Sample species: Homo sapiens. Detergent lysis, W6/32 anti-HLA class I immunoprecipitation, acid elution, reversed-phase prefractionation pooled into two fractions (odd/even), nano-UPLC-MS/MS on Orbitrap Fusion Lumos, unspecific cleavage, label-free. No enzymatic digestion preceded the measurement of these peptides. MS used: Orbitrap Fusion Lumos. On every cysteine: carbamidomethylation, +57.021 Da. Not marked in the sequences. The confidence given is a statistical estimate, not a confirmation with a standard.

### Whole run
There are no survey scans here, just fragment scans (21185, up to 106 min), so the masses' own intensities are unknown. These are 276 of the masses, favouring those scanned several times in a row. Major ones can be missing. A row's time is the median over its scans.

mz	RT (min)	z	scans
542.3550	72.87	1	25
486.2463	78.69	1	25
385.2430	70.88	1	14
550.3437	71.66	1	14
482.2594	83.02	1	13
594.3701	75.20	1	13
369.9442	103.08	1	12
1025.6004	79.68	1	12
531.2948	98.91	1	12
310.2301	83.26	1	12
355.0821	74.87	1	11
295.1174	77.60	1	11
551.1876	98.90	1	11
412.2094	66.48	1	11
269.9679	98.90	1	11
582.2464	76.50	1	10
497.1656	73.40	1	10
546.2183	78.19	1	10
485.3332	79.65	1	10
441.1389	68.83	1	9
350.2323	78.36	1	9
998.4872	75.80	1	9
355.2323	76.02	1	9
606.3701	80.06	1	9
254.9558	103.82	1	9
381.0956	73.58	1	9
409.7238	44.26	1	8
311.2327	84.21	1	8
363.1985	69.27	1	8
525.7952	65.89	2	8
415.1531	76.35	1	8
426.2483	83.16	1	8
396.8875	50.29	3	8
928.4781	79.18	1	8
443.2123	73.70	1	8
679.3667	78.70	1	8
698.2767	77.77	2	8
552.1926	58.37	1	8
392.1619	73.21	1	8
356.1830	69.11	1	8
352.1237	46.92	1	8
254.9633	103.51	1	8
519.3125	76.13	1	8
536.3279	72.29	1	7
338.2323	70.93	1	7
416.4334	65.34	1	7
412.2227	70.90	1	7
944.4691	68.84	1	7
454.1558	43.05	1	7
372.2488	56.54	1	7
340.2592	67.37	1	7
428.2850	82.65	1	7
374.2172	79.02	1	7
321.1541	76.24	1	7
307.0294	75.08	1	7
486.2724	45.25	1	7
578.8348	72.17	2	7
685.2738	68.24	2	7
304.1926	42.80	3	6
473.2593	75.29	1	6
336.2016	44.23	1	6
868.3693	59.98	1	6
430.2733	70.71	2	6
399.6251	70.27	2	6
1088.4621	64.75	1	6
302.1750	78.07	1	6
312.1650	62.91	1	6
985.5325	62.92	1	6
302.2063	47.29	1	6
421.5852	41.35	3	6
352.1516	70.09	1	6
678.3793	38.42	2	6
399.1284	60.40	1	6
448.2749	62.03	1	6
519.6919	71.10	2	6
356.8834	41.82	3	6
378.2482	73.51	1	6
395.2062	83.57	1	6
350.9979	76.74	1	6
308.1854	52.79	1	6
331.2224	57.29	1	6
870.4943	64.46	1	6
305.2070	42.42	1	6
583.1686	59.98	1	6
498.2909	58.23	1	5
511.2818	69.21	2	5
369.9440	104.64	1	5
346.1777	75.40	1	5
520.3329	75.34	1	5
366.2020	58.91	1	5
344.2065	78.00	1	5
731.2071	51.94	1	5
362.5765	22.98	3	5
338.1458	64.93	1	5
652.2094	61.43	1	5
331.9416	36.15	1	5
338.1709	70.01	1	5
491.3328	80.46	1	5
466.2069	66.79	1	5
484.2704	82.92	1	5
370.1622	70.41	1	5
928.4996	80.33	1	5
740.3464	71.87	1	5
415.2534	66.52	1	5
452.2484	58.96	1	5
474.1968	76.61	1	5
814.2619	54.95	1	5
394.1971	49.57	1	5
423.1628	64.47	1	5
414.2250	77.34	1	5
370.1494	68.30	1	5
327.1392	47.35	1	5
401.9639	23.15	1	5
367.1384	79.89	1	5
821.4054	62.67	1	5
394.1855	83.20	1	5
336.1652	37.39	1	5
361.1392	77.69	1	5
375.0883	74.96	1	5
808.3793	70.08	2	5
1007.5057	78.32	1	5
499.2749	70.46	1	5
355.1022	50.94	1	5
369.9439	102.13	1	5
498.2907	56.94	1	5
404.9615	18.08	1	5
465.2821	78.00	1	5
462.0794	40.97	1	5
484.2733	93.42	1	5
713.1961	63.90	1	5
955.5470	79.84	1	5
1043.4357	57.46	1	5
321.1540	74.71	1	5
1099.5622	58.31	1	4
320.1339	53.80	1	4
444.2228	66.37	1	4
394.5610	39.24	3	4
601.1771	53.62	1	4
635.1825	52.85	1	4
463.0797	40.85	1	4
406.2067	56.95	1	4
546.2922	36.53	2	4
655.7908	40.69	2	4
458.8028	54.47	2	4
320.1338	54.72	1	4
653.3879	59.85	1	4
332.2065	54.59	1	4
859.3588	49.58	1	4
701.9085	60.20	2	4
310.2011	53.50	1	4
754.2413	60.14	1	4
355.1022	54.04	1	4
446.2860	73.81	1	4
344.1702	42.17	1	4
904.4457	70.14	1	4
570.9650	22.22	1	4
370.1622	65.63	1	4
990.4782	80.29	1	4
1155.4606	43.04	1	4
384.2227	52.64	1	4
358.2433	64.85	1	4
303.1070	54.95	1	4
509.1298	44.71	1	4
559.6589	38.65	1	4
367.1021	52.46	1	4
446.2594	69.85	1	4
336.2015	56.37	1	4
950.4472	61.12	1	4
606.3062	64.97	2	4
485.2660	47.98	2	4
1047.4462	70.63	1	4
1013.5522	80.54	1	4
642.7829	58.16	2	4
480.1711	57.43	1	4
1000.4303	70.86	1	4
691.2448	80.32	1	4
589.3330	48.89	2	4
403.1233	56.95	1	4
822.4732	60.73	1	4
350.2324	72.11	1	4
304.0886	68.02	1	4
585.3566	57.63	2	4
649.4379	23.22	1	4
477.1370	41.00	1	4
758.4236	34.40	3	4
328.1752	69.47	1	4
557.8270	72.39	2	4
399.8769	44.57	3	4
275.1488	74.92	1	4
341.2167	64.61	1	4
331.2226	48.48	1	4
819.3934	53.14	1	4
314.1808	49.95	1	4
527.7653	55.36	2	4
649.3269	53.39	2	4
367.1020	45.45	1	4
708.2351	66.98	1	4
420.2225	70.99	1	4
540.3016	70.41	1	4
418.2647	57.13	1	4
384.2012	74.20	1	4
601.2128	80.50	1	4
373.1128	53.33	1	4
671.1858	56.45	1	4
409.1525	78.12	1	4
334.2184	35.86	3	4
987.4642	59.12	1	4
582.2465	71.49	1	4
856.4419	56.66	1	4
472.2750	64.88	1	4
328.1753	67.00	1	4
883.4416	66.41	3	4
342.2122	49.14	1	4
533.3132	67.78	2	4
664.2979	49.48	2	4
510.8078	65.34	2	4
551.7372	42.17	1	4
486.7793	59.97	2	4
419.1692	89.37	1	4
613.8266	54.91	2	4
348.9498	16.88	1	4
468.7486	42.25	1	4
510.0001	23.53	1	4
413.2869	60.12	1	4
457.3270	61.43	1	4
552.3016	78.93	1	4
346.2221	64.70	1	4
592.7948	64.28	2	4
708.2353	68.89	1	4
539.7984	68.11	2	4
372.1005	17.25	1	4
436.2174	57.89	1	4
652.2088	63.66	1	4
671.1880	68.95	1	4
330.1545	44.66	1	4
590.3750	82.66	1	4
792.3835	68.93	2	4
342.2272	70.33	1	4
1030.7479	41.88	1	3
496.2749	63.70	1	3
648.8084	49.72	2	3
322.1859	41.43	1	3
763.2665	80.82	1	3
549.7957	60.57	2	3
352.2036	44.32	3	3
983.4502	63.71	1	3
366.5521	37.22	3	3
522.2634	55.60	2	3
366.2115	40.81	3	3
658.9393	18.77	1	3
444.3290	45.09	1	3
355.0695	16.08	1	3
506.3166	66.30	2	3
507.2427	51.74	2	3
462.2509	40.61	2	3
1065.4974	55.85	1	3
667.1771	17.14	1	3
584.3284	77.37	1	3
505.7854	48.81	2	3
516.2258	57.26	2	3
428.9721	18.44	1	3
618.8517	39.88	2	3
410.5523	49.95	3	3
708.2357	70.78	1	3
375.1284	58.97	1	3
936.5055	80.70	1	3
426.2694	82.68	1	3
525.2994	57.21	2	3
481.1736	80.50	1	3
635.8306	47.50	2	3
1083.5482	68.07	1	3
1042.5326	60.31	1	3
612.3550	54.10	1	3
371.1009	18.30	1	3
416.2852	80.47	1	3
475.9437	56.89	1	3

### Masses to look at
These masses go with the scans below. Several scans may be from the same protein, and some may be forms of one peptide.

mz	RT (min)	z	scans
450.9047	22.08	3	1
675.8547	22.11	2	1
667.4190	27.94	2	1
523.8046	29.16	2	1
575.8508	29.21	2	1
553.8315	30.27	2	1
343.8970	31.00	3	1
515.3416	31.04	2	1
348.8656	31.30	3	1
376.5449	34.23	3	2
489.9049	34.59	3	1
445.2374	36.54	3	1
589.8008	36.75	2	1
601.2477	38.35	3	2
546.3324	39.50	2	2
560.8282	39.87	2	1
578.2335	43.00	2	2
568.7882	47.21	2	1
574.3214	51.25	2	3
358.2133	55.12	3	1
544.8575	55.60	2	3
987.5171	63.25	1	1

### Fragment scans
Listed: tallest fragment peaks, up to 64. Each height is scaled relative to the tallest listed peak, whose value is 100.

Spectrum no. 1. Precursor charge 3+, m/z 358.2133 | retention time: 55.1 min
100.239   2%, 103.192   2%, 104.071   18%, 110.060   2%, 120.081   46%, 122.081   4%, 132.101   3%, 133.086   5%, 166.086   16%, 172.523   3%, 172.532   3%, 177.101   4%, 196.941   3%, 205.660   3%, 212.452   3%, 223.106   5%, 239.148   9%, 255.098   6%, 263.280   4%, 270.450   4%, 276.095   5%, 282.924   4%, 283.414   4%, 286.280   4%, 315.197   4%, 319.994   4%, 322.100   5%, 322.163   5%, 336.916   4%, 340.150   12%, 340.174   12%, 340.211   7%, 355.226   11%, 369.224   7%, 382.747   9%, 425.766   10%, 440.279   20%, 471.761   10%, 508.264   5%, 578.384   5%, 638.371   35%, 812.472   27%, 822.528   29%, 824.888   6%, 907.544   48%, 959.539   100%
Peak annotations:
120.08 → imm. F
166.09 → y1
223.11 → y2
369.22 → b6^2
425.77 → b7^2
471.76 → y8-17^2
638.37 → b5
907.54 → b8
959.54 → y8
Possible identities: {"LPRDRVLGF": "98%"}

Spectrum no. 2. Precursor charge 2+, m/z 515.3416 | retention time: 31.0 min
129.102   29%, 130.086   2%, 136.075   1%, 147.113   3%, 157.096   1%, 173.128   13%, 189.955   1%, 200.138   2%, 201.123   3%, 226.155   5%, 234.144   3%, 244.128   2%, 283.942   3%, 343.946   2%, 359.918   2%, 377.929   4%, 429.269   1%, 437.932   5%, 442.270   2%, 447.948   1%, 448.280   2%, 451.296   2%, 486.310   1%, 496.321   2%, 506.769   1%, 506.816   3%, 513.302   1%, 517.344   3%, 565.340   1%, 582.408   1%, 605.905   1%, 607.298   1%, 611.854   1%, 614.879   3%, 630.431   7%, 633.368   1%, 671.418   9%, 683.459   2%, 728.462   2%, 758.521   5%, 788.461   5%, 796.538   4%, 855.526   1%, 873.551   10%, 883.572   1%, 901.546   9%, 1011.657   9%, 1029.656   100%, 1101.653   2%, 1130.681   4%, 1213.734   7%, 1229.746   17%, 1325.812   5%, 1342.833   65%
Peak annotations:
129.10 → y1-18
130.09 → y1-17
147.11 → y1
234.14 → y2
448.28 → y4
582.41 → b5
683.46 → b6
796.54 → b7
883.57 → b8
Possible identities: {"RLALKTLSK": "90%"}

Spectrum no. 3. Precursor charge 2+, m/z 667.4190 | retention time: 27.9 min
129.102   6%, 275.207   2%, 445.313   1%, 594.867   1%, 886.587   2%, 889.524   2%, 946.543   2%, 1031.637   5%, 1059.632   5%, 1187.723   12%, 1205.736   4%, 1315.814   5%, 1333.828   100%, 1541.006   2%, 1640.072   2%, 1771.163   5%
Peak annotations:
129.10 → y1-18
275.21 → y2
445.31 → y4
889.52 → b7
946.54 → b8
1031.64 → a9
1059.63 → b9
1187.72 → b10
1333.83 → precursor
Possible identities: {"RIYSQKIGIKK": "90%"}

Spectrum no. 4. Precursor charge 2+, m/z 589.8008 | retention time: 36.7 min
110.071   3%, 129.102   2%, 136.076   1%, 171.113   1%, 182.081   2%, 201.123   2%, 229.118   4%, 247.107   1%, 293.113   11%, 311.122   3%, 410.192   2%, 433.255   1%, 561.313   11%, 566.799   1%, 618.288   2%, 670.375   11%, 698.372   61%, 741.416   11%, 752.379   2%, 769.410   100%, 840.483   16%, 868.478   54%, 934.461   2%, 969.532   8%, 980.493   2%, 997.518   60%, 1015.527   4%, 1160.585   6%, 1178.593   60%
Peak annotations:
110.07 → imm. H
136.08 → imm. Y
171.11 → internal AV
182.08 → y1
201.12 → internal VE-28
229.12 → internal VE
293.11 → y2-18
311.12 → y2
410.19 → y3
433.26 → b3
561.31 → b4
618.29 → y5
670.38 → a5
698.37 → b5
741.42 → a6
752.38 → b6-17
769.41 → b6
840.48 → a7
868.48 → b7
980.49 → b8-17
997.52 → b8
1178.59 → precursor
Possible identities: {"RLYQHAVEY": "99%"}

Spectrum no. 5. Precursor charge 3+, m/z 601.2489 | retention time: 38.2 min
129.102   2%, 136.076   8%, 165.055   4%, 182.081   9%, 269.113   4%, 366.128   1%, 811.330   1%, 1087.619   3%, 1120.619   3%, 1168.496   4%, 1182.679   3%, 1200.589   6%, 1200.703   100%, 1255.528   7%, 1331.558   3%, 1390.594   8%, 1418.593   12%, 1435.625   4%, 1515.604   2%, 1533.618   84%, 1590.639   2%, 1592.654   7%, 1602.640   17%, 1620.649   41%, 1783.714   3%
Peak annotations:
136.08 → imm. Y
182.08 → y1
269.11 → y2
366.13 → y3-18
1168.50 → b11
1255.53 → b12
1390.59 → a13
1418.59 → b13
1515.60 → b14-18
1533.62 → b14
1592.65 → a15
1602.64 → b15-18
1620.65 → b15
Possible identities: {"SDRSSGGSYRDSYDSY": "90%"}

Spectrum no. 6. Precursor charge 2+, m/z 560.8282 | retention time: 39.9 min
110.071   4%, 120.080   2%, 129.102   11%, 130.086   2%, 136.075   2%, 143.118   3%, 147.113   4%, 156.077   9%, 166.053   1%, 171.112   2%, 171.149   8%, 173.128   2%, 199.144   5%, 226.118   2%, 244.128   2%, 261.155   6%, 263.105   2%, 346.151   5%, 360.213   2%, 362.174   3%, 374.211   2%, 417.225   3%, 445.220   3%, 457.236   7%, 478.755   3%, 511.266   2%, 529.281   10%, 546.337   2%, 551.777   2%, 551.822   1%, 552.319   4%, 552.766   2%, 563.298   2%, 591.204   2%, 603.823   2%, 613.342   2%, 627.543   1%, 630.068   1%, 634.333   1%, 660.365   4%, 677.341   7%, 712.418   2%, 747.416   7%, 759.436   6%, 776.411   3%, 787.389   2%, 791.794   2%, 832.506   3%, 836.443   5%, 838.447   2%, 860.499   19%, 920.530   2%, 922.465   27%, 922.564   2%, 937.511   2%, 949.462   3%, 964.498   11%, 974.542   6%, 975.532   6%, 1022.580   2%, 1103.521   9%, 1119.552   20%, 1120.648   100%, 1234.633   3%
Peak annotations:
129.10 → y1-18
130.09 → y1-17
136.08 → imm. Y
147.11 → y1
173.13 → a2
244.13 → y2-17
261.16 → y2
374.21 → b6^2
551.82 → precursor-18^2
552.32 → precursor-17^2
634.33 → b5
747.42 → b6
832.51 → a7
860.50 → b7
920.53 → y7
974.54 → b8
1120.65 → precursor
Possible identities: {"VTYRNLINK": "99%"}

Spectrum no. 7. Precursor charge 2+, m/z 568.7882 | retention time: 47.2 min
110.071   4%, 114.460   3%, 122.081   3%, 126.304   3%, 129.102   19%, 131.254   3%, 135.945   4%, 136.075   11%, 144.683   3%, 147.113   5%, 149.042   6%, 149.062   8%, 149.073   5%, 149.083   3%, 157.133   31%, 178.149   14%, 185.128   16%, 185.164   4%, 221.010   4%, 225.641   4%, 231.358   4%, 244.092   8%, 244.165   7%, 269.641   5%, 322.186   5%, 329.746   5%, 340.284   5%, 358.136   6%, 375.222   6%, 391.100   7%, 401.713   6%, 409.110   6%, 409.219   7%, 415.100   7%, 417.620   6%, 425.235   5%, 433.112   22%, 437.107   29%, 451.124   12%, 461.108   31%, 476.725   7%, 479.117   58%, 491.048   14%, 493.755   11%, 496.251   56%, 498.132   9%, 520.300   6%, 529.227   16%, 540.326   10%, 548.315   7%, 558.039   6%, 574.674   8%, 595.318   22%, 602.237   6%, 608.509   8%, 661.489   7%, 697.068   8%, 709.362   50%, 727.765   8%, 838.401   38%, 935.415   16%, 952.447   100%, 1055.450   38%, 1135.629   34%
Peak annotations:
157.13 → a2
185.13 → b2
322.19 → y2
358.14 → internal NEN
409.22 → y3
476.73 → y8^2
496.25 → y4
595.32 → y5
709.36 → y6
838.40 → y7
935.42 → y8-17
952.45 → y8
Possible identities: {"ALNENVSSFR": "99%"}

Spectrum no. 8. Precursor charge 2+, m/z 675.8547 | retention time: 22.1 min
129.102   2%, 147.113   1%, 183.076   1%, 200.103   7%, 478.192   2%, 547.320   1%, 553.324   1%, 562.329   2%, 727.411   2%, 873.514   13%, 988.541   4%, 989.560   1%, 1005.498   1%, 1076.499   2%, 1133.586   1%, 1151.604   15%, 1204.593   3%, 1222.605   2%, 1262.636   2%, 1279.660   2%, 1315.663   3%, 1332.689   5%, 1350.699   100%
Peak annotations:
129.10 → y1-18
147.11 → y1
183.08 → b2-17
200.10 → b2
478.19 → b4
547.32 → y5
873.51 → y8
988.54 → y9
1076.50 → b10
1133.59 → y10-18
1151.60 → y10
1204.59 → b11
1262.64 → y11-17
1279.66 → y11
1350.70 → precursor
Possible identities: {"AQYDPTKNASKK": "99%"}

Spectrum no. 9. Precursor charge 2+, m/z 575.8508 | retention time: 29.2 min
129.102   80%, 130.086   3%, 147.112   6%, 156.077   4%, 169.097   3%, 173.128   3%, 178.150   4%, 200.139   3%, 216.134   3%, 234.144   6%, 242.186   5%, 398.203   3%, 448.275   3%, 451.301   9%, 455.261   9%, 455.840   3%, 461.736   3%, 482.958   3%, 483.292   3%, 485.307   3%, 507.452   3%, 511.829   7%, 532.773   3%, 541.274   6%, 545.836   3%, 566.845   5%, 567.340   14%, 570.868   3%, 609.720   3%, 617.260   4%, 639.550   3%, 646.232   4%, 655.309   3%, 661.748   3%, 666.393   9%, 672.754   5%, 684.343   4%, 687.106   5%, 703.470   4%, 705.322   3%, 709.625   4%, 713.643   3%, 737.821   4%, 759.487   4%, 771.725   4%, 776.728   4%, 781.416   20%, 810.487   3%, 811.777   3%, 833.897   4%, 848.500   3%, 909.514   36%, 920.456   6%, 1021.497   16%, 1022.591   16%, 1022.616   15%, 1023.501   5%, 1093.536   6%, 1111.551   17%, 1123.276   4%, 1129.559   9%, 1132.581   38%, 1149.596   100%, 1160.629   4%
Peak annotations:
129.10 → y1-18
130.09 → y1-17
147.11 → y1
216.13 → y2-18
234.14 → y2
242.19 → b2
455.26 → y7^2
485.31 → b4
566.85 → precursor-18^2
567.34 → precursor-17^2
666.39 → y5
781.42 → y6
909.51 → y7
1022.59 → y8
Possible identities: {"KLKDYLRSK": "99%"}

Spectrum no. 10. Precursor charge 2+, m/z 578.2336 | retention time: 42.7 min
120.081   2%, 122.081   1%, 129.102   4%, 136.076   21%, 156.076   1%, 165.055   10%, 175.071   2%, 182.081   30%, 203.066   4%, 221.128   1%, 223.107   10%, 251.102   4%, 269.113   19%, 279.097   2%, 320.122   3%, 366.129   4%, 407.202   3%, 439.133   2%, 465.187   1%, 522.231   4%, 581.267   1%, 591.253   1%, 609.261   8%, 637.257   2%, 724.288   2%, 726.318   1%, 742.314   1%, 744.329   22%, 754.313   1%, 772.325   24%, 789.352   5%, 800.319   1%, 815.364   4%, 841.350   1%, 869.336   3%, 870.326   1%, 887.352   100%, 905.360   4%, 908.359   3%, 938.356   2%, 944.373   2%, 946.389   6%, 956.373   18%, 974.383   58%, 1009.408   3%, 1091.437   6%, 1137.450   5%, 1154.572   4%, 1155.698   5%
Relative to scan 5, this peptide measures about 646.27 Da lighter. Shared peaks include scan 5's y1 and y2. Moved by the same mass: that scan's b11 to 522.23 (b4 here), b12 to 609.26 (b5 here), b13 to 772.33 (b6 here), b14 to 887.35 (b7 here), b15 to 974.38 (b8 here).
Peak annotations:
136.08 → imm. Y
175.07 → internal DS-28
182.08 → y1
203.07 → internal DS
223.11 → a2
251.10 → b2
269.11 → y2
279.10 → internal YD
366.13 → y3-18
407.20 → b3
522.23 → b4
581.27 → a5
591.25 → b5-18
609.26 → b5
744.33 → a6
754.31 → b6-18
772.33 → b6
869.34 → b7-18
870.33 → b7-17
887.35 → b7
905.36 → y7
946.39 → a8
956.37 → b8-18
974.38 → b8
Possible identities: {"SYRDSYDSY": "99%"}

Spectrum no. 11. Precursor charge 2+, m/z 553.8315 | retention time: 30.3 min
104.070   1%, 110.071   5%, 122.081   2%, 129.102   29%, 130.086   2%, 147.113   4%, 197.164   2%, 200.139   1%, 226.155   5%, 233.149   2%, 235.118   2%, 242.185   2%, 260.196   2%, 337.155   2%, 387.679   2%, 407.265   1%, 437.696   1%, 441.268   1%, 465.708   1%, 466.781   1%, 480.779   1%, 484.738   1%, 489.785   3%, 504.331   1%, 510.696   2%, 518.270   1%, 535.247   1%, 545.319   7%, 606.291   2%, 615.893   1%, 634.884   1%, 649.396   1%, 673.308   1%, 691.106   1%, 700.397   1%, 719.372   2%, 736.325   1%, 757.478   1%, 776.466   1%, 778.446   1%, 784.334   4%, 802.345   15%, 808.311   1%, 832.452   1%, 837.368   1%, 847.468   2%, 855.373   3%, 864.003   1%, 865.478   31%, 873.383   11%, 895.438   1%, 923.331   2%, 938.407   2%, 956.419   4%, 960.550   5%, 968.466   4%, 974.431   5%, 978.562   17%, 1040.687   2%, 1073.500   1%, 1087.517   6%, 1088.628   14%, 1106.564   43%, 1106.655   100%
Peak annotations:
129.10 → y1-18
130.09 → y1-17
147.11 → y1
242.19 → b2
260.20 → y2
407.27 → y3
480.78 → b8^2
489.79 → y8^2
545.32 → precursor-17^2
649.40 → y5
700.40 → b6
778.45 → y6
847.47 → b7
865.48 → y7
960.55 → b8
978.56 → y8
1106.66 → precursor
Possible identities: {"KISENKFLK": "99%"}

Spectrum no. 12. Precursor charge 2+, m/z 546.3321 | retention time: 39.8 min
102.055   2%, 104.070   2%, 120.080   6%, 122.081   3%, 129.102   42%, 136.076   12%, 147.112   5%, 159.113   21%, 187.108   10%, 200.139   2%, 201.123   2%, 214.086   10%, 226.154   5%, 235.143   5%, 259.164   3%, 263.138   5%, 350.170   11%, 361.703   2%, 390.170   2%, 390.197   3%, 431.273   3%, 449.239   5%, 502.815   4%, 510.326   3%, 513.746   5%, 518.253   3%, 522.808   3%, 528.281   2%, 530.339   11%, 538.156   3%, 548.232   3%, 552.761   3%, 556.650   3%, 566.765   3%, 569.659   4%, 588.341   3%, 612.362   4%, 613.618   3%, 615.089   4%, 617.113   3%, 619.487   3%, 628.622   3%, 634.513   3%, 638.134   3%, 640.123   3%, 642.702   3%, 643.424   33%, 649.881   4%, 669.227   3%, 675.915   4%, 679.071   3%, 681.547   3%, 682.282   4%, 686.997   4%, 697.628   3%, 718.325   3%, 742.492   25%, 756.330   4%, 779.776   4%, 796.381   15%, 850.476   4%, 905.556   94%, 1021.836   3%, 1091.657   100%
Peak annotations:
129.10 → y1-18
136.08 → imm. Y
147.11 → y1
159.11 → a2
187.11 → b2
235.14 → internal VY-28
263.14 → internal VY
350.17 → b3
431.27 → y3
449.24 → b4
502.82 → y8^2
530.34 → y4
643.42 → y5
742.49 → y6
905.56 → y7
1091.66 → precursor
Possible identities: {"SVYVLVRQK": "99%"}

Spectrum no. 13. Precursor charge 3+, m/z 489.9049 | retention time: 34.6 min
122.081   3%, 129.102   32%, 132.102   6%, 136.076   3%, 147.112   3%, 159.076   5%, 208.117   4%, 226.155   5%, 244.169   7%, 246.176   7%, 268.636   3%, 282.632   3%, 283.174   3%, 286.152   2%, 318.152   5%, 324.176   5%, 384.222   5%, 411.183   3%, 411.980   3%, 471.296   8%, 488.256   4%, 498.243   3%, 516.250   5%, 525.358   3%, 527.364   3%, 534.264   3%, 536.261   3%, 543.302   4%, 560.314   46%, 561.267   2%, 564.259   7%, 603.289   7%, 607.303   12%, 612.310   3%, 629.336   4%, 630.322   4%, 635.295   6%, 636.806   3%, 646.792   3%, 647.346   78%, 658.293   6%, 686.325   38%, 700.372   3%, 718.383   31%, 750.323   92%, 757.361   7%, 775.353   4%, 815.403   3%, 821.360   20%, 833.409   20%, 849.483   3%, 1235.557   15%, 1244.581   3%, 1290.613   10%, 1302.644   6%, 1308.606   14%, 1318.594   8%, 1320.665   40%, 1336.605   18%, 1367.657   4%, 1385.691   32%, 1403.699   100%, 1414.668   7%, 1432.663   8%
Peak annotations:
132.10 → y1
136.08 → imm. Y
159.08 → internal AS
282.63 → b4^2
318.15 → b5^2
324.18 → y6^2
411.18 → b7^2
534.26 → y10^2
536.26 → a4
560.31 → y5
564.26 → b4
603.29 → internal PRYAD
607.30 → a5
612.31 → y11^2
629.34 → y6-18
630.32 → y6-17
635.30 → b5
647.35 → y6
686.33 → b6-64
700.37 → y7-18
718.38 → y7
750.32 → b6
757.36 → b7-64
815.40 → y8-18
821.36 → b7
833.41 → y8
1235.56 → b11
1302.64 → y12-18
1308.61 → a12
1318.59 → b12-18
1320.67 → y12
1336.61 → b12
Possible identities: {"M[+15.9949]PRYADASGRNTL": "99%"}

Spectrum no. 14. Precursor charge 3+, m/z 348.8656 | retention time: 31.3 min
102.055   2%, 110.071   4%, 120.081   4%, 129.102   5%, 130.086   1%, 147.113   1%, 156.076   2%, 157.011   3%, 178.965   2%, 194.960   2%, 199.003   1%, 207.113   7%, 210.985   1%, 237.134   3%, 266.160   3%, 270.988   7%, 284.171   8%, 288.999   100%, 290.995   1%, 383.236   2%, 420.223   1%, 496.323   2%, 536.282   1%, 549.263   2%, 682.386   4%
Peak annotations:
102.06 → imm. E
110.07 → imm. H
120.08 → imm. F
129.10 → y1-18
130.09 → y1-17
147.11 → y1
266.16 → y2-18
284.17 → y2
383.24 → y3
420.22 → b4
496.32 → y4
549.26 → b5
682.39 → y6
Possible identities: {"KSFGELVHK": "99%"}

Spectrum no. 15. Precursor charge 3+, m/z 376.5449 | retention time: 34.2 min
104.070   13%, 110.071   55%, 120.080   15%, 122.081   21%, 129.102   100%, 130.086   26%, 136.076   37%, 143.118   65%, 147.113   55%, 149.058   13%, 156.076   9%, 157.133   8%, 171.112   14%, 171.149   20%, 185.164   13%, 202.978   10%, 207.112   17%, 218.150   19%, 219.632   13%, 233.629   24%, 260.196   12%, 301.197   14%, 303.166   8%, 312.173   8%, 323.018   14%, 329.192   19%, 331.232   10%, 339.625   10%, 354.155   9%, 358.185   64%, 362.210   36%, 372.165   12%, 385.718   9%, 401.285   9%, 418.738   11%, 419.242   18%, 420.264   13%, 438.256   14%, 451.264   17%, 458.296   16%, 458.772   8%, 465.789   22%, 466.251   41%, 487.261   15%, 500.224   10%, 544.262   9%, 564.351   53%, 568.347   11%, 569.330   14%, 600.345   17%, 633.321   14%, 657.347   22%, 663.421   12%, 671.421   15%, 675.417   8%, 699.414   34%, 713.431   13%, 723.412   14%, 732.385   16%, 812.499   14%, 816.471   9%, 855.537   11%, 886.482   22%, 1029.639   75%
Peak annotations:
110.07 → imm. H
129.10 → y1-18
130.09 → y1-17
136.08 → imm. Y
143.12 → a2
147.11 → y1
171.11 → b2
260.20 → y2
362.21 → y6^2
372.17 → internal AYH
458.30 → y4
500.22 → internal AYHQ
568.35 → y5-18
569.33 → y5-17
723.41 → y6
886.48 → y7
Possible identities: {"AVAYHQPTLK": "99%"}
Probably co-isolated: RTAHVILRY [z=3] - b3 329.19, y3 451.26, b4 466.25, y4 564.35, y5 663.42

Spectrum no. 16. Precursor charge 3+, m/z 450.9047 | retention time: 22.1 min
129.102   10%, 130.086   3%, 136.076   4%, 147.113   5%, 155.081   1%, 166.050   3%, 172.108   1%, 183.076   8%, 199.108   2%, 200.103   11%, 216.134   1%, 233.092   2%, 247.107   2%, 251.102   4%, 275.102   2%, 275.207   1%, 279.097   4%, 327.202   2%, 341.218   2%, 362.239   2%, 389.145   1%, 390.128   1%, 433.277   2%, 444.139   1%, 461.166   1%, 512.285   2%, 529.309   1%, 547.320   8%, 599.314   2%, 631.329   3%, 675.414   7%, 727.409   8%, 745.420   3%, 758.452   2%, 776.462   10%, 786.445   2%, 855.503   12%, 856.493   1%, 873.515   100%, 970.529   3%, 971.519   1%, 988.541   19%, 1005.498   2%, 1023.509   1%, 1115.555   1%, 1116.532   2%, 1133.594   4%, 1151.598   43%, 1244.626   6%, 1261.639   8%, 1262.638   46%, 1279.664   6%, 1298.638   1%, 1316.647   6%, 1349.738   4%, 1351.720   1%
Same neutral mass as scan 8, at another charge and at about the same time. Recurring here: scan 8's b2, y1, y5, y8, y9, y10 and y11.
Peak annotations:
129.10 → y1-18
130.09 → y1-17
136.08 → imm. Y
147.11 → y1
172.11 → a2
183.08 → b2-17
199.11 → internal PT
200.10 → b2
216.13 → internal SK
251.10 → internal YD-28
275.21 → y2
279.10 → internal YD
327.20 → internal PTK
362.24 → y3
433.28 → y4
461.17 → b4-17
512.29 → internal PTKNA
529.31 → y5-18
547.32 → y5
599.31 → internal PTKNAS
631.33 → y11-18^2
675.41 → y6
758.45 → y7-18
776.46 → y7
855.50 → y8-18
856.49 → y8-17
873.52 → y8
970.53 → y9-18
971.52 → y9-17
988.54 → y9
1133.59 → y10-18
1151.60 → y10
1262.64 → y11-17
1279.66 → y11
Possible identities: {"AQYDPTKNASKK": "99%"}

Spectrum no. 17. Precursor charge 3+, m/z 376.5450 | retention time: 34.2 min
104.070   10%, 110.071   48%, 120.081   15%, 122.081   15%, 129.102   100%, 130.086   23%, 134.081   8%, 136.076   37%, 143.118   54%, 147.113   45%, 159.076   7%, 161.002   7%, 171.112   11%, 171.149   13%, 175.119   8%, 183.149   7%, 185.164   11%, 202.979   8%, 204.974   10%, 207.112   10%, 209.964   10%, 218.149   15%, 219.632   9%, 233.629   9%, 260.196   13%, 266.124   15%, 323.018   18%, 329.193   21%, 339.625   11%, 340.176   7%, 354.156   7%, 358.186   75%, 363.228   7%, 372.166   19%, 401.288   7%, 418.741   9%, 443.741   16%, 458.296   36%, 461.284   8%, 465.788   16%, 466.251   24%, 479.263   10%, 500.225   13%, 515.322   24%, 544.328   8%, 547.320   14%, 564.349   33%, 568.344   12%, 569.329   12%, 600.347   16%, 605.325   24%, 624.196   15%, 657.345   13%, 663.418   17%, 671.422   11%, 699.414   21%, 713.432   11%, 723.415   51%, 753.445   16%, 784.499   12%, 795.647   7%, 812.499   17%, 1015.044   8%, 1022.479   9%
Same precursor as scan 15 and at about the same time. Shared peaks include scan 15's b2, y1, y2, y4 and y6.
Peak annotations:
110.07 → imm. H
129.10 → y1-18
130.09 → y1-17
136.08 → imm. Y
143.12 → a2
147.11 → y1
171.11 → b2
260.20 → y2
372.17 → internal AYH
443.74 → y7^2
458.30 → y4
479.26 → y8^2
500.23 → internal AYHQ
568.34 → y5-18
569.33 → y5-17
723.42 → y6
Possible identities: {"AVAYHQPTLK": "99%"}
Probably co-isolated: RTAHVILRY [z=3] - b3 329.19, b4 466.25, y4 564.35, y5 663.42

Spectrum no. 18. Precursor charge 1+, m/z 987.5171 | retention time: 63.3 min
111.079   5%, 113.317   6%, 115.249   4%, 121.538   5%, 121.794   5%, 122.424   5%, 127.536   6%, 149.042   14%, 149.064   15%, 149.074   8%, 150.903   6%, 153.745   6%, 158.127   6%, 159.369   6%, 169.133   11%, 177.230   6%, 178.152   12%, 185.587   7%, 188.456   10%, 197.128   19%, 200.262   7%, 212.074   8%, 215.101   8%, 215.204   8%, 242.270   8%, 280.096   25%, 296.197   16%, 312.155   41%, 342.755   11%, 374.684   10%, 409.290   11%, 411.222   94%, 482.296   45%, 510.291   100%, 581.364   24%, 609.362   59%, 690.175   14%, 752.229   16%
Peak annotations:
169.13 → a2
197.13 → b2
215.10 → internal VD
280.10 → y2
296.20 → b3
312.16 → internal PVD
411.22 → b4
482.30 → a5
510.29 → b5
581.36 → a6
609.36 → b6
Possible identities: {"VPVDVVVNM[+15.9949]": "99%"}

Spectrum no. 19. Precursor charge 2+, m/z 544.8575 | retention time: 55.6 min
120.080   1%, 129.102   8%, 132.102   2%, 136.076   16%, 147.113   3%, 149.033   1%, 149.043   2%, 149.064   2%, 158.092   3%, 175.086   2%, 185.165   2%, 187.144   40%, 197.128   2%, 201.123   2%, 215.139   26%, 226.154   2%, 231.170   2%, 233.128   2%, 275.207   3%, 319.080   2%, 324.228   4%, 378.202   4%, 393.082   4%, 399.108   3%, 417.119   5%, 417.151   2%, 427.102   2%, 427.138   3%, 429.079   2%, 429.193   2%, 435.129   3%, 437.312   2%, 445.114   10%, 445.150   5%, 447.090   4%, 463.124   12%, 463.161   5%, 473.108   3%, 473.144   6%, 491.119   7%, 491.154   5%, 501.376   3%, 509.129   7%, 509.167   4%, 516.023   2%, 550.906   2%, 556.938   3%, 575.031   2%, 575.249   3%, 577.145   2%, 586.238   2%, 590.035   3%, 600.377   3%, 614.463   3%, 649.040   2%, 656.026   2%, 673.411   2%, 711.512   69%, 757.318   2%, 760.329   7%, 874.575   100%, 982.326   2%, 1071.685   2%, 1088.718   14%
Peak annotations:
129.10 → y1-18
136.08 → imm. Y
147.11 → y1
187.14 → a2
197.13 → b2-18
215.14 → b2
275.21 → y2
324.23 → internal PLL
378.20 → b3
437.31 → internal PLLI
501.38 → y4
614.46 → y5
711.51 → y6
874.58 → y7
Possible identities: {"TLYPLLIKK": "99%"}

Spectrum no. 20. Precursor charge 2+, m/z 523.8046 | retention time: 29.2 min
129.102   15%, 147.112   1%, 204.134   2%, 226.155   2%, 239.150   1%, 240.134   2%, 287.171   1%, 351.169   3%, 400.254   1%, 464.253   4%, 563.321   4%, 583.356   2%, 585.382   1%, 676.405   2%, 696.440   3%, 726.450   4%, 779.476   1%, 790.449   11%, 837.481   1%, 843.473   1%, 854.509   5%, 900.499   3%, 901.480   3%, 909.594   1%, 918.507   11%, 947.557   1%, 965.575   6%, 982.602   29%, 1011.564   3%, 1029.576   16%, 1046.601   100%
Peak annotations:
129.10 → y1-18
147.11 → y1
204.13 → y2
239.15 → b2-18
240.13 → b2-17
287.17 → y3-64
351.17 → y3
400.25 → y4-64
464.25 → y4
563.32 → y5
583.36 → b5
676.41 → y6
696.44 → b6
726.45 → y7-64
779.48 → b7-64
790.45 → y7
843.47 → b7
854.51 → y8-64
900.50 → b8
901.48 → y8-17
918.51 → y8
1046.60 → precursor
Possible identities: {"KQNLVIM[+15.9949]GK": "99%"}

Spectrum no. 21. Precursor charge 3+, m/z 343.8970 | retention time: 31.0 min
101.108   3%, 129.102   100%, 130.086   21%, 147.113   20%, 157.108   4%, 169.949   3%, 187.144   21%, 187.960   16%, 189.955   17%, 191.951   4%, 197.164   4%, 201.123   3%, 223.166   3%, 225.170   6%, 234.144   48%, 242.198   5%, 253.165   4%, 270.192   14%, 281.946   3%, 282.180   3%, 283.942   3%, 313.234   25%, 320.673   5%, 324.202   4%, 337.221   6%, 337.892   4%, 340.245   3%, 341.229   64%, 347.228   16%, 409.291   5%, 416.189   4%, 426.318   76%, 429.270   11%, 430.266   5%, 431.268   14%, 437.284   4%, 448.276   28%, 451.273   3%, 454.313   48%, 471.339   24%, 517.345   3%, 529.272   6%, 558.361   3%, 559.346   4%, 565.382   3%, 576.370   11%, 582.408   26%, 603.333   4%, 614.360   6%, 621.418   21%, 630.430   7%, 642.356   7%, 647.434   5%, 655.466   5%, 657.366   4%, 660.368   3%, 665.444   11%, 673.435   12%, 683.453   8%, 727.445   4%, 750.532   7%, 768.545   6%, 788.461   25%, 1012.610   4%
The same neutral mass as scan 2, in a different charge state and at about the same time. Shared peaks include scan 2's b5, b6, y1, y2 and y4.
Peak annotations:
101.11 → imm. K
129.10 → y1-18
130.09 → y1-17
147.11 → y1
201.12 → internal LS
234.14 → y2
242.20 → a2
253.17 → b2-17
270.19 → b2
313.23 → a3
324.20 → b3-17
337.89 → precursor-18^3
341.23 → b3
347.23 → y3
426.32 → a4
430.27 → y4-18
448.28 → y4
454.31 → b4
558.36 → y5-18
559.35 → y5-17
565.38 → b5-17
576.37 → y5
582.41 → b5
665.44 → b6-18
683.45 → b6
Possible identities: {"RLALKTLSK": "99%"}

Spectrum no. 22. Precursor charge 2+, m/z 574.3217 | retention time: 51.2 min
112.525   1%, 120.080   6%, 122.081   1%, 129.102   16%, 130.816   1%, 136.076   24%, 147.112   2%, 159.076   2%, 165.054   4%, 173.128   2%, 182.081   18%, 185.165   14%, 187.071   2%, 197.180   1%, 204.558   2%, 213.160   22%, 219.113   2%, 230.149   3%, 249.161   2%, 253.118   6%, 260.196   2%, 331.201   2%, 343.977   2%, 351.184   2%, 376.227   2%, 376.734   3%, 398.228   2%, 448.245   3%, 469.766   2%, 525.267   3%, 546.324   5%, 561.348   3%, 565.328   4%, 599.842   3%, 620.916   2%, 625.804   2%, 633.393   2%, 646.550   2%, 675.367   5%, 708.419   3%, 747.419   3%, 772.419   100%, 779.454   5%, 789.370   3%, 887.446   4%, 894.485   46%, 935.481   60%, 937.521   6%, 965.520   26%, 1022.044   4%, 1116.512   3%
Peak annotations:
129.10 → y1-18
136.08 → imm. Y
147.11 → y1
159.08 → internal EG-28
185.17 → a2
187.07 → internal EG
213.16 → b2
230.15 → y2-18
376.23 → b3
525.27 → internal PEGIQ
546.32 → y5
675.37 → y6
772.42 → b7
935.48 → y8
Possible identities: {"VLYPEGIQTK": "99%"}

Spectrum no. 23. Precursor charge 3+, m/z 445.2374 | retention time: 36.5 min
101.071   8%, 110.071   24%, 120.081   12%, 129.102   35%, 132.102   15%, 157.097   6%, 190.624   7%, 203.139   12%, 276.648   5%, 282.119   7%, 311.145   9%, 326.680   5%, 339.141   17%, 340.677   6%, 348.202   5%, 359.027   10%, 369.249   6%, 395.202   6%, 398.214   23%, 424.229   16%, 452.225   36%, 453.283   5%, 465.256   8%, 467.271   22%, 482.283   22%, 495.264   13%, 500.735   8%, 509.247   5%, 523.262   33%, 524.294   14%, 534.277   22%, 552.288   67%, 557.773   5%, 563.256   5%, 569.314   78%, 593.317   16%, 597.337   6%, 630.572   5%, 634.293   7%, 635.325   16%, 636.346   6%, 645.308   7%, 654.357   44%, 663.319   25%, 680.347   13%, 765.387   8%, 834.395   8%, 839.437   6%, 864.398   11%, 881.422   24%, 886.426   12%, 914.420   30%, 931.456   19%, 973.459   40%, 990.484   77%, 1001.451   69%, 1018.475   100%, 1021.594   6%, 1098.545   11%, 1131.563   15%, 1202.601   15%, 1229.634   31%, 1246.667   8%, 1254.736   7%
Peak annotations:
101.07 → imm. Q
110.07 → imm. H
132.10 → y1
157.10 → a2
203.14 → y2
276.65 → b6^2
282.12 → internal SGH
339.14 → internal GSGH
340.68 → b7^2
395.20 → internal SGHL
398.21 → b4
453.28 → y4
465.26 → internal PRGPG
467.27 → a5
495.26 → b5
500.74 → b11-18^2
524.29 → a6
534.28 → b6-18
552.29 → b6
557.77 → b12-17^2
593.32 → internal PRGPGQ
597.34 → y6
636.35 → y7-18
654.36 → y7
663.32 → b7-17
680.35 → b7
765.39 → y8-17
839.44 → y9
864.40 → b10-17
881.42 → b10
990.48 → a11
1001.45 → b11-17
1018.48 → b11
1131.56 → b12
1202.60 → b13
1229.63 → y13-17
1246.67 → y13
Possible identities: {"SPRGPGQGSGHLAI": "99%"}

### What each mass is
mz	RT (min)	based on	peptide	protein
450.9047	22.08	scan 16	AQYDPTKNASKK	ITK
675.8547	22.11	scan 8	AQYDPTKNASKK	ITK
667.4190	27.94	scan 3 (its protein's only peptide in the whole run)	RIYSQKIGIKK	EFL1 (rests on one peptide)
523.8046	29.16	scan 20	KQNLVIM[+15.9949]GK	DHFR
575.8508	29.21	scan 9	KLKDYLRSK	VPS4A
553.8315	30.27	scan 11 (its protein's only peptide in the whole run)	KISENKFLK	MTPAP (rests on one peptide)
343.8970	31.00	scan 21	RLALKTLSK	TSR1
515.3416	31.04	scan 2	RLALKTLSK	TSR1
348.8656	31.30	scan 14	KSFGELVHK	MAP4K4
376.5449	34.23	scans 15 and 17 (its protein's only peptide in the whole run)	AVAYHQPTLK	TRPV2 (rests on one peptide)
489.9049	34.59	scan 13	M[+15.9949]PRYADASGRNTL	SBF1
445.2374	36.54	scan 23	SPRGPGQGSGHLAI	ACAP1
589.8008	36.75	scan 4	RLYQHAVEY	VPS4A
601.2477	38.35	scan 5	SDRSSGGSYRDSYDSY	CIRBP
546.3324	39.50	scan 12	SVYVLVRQK	FAR1
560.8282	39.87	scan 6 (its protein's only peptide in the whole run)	VTYRNLINK	UTP3 (rests on one peptide)
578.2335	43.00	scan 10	SYRDSYDSY	CIRBP
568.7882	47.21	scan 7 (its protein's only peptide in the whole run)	ALNENVSSFR	UVRAG (rests on one peptide)
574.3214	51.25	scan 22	VLYPEGIQTK	CD96
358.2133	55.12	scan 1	LPRDRVLGF	VPS39
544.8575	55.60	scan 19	TLYPLLIKK	SNAPC3
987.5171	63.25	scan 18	VPVDVVVNM[+15.9949]	FAR1

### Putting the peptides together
- Scans 4 and 9: 2 peptides of Vacuolar protein sorting-associated protein 4A (VPS4A, Q9UN37). These scans cover residues 30-38 and 69-77 of its 437 residues.
- Scans 5 and 10: 2 peptides of Cold-inducible RNA-binding protein (CIRBP, Q14011). These scans cover residues 152-167 of its 172 residues.
- Scans 12 and 18: 2 peptides of Fatty acyl-CoA reductase 1 (FAR1, Q8WVX9). These scans cover residues 39-47 and 276-284 of its 515 residues.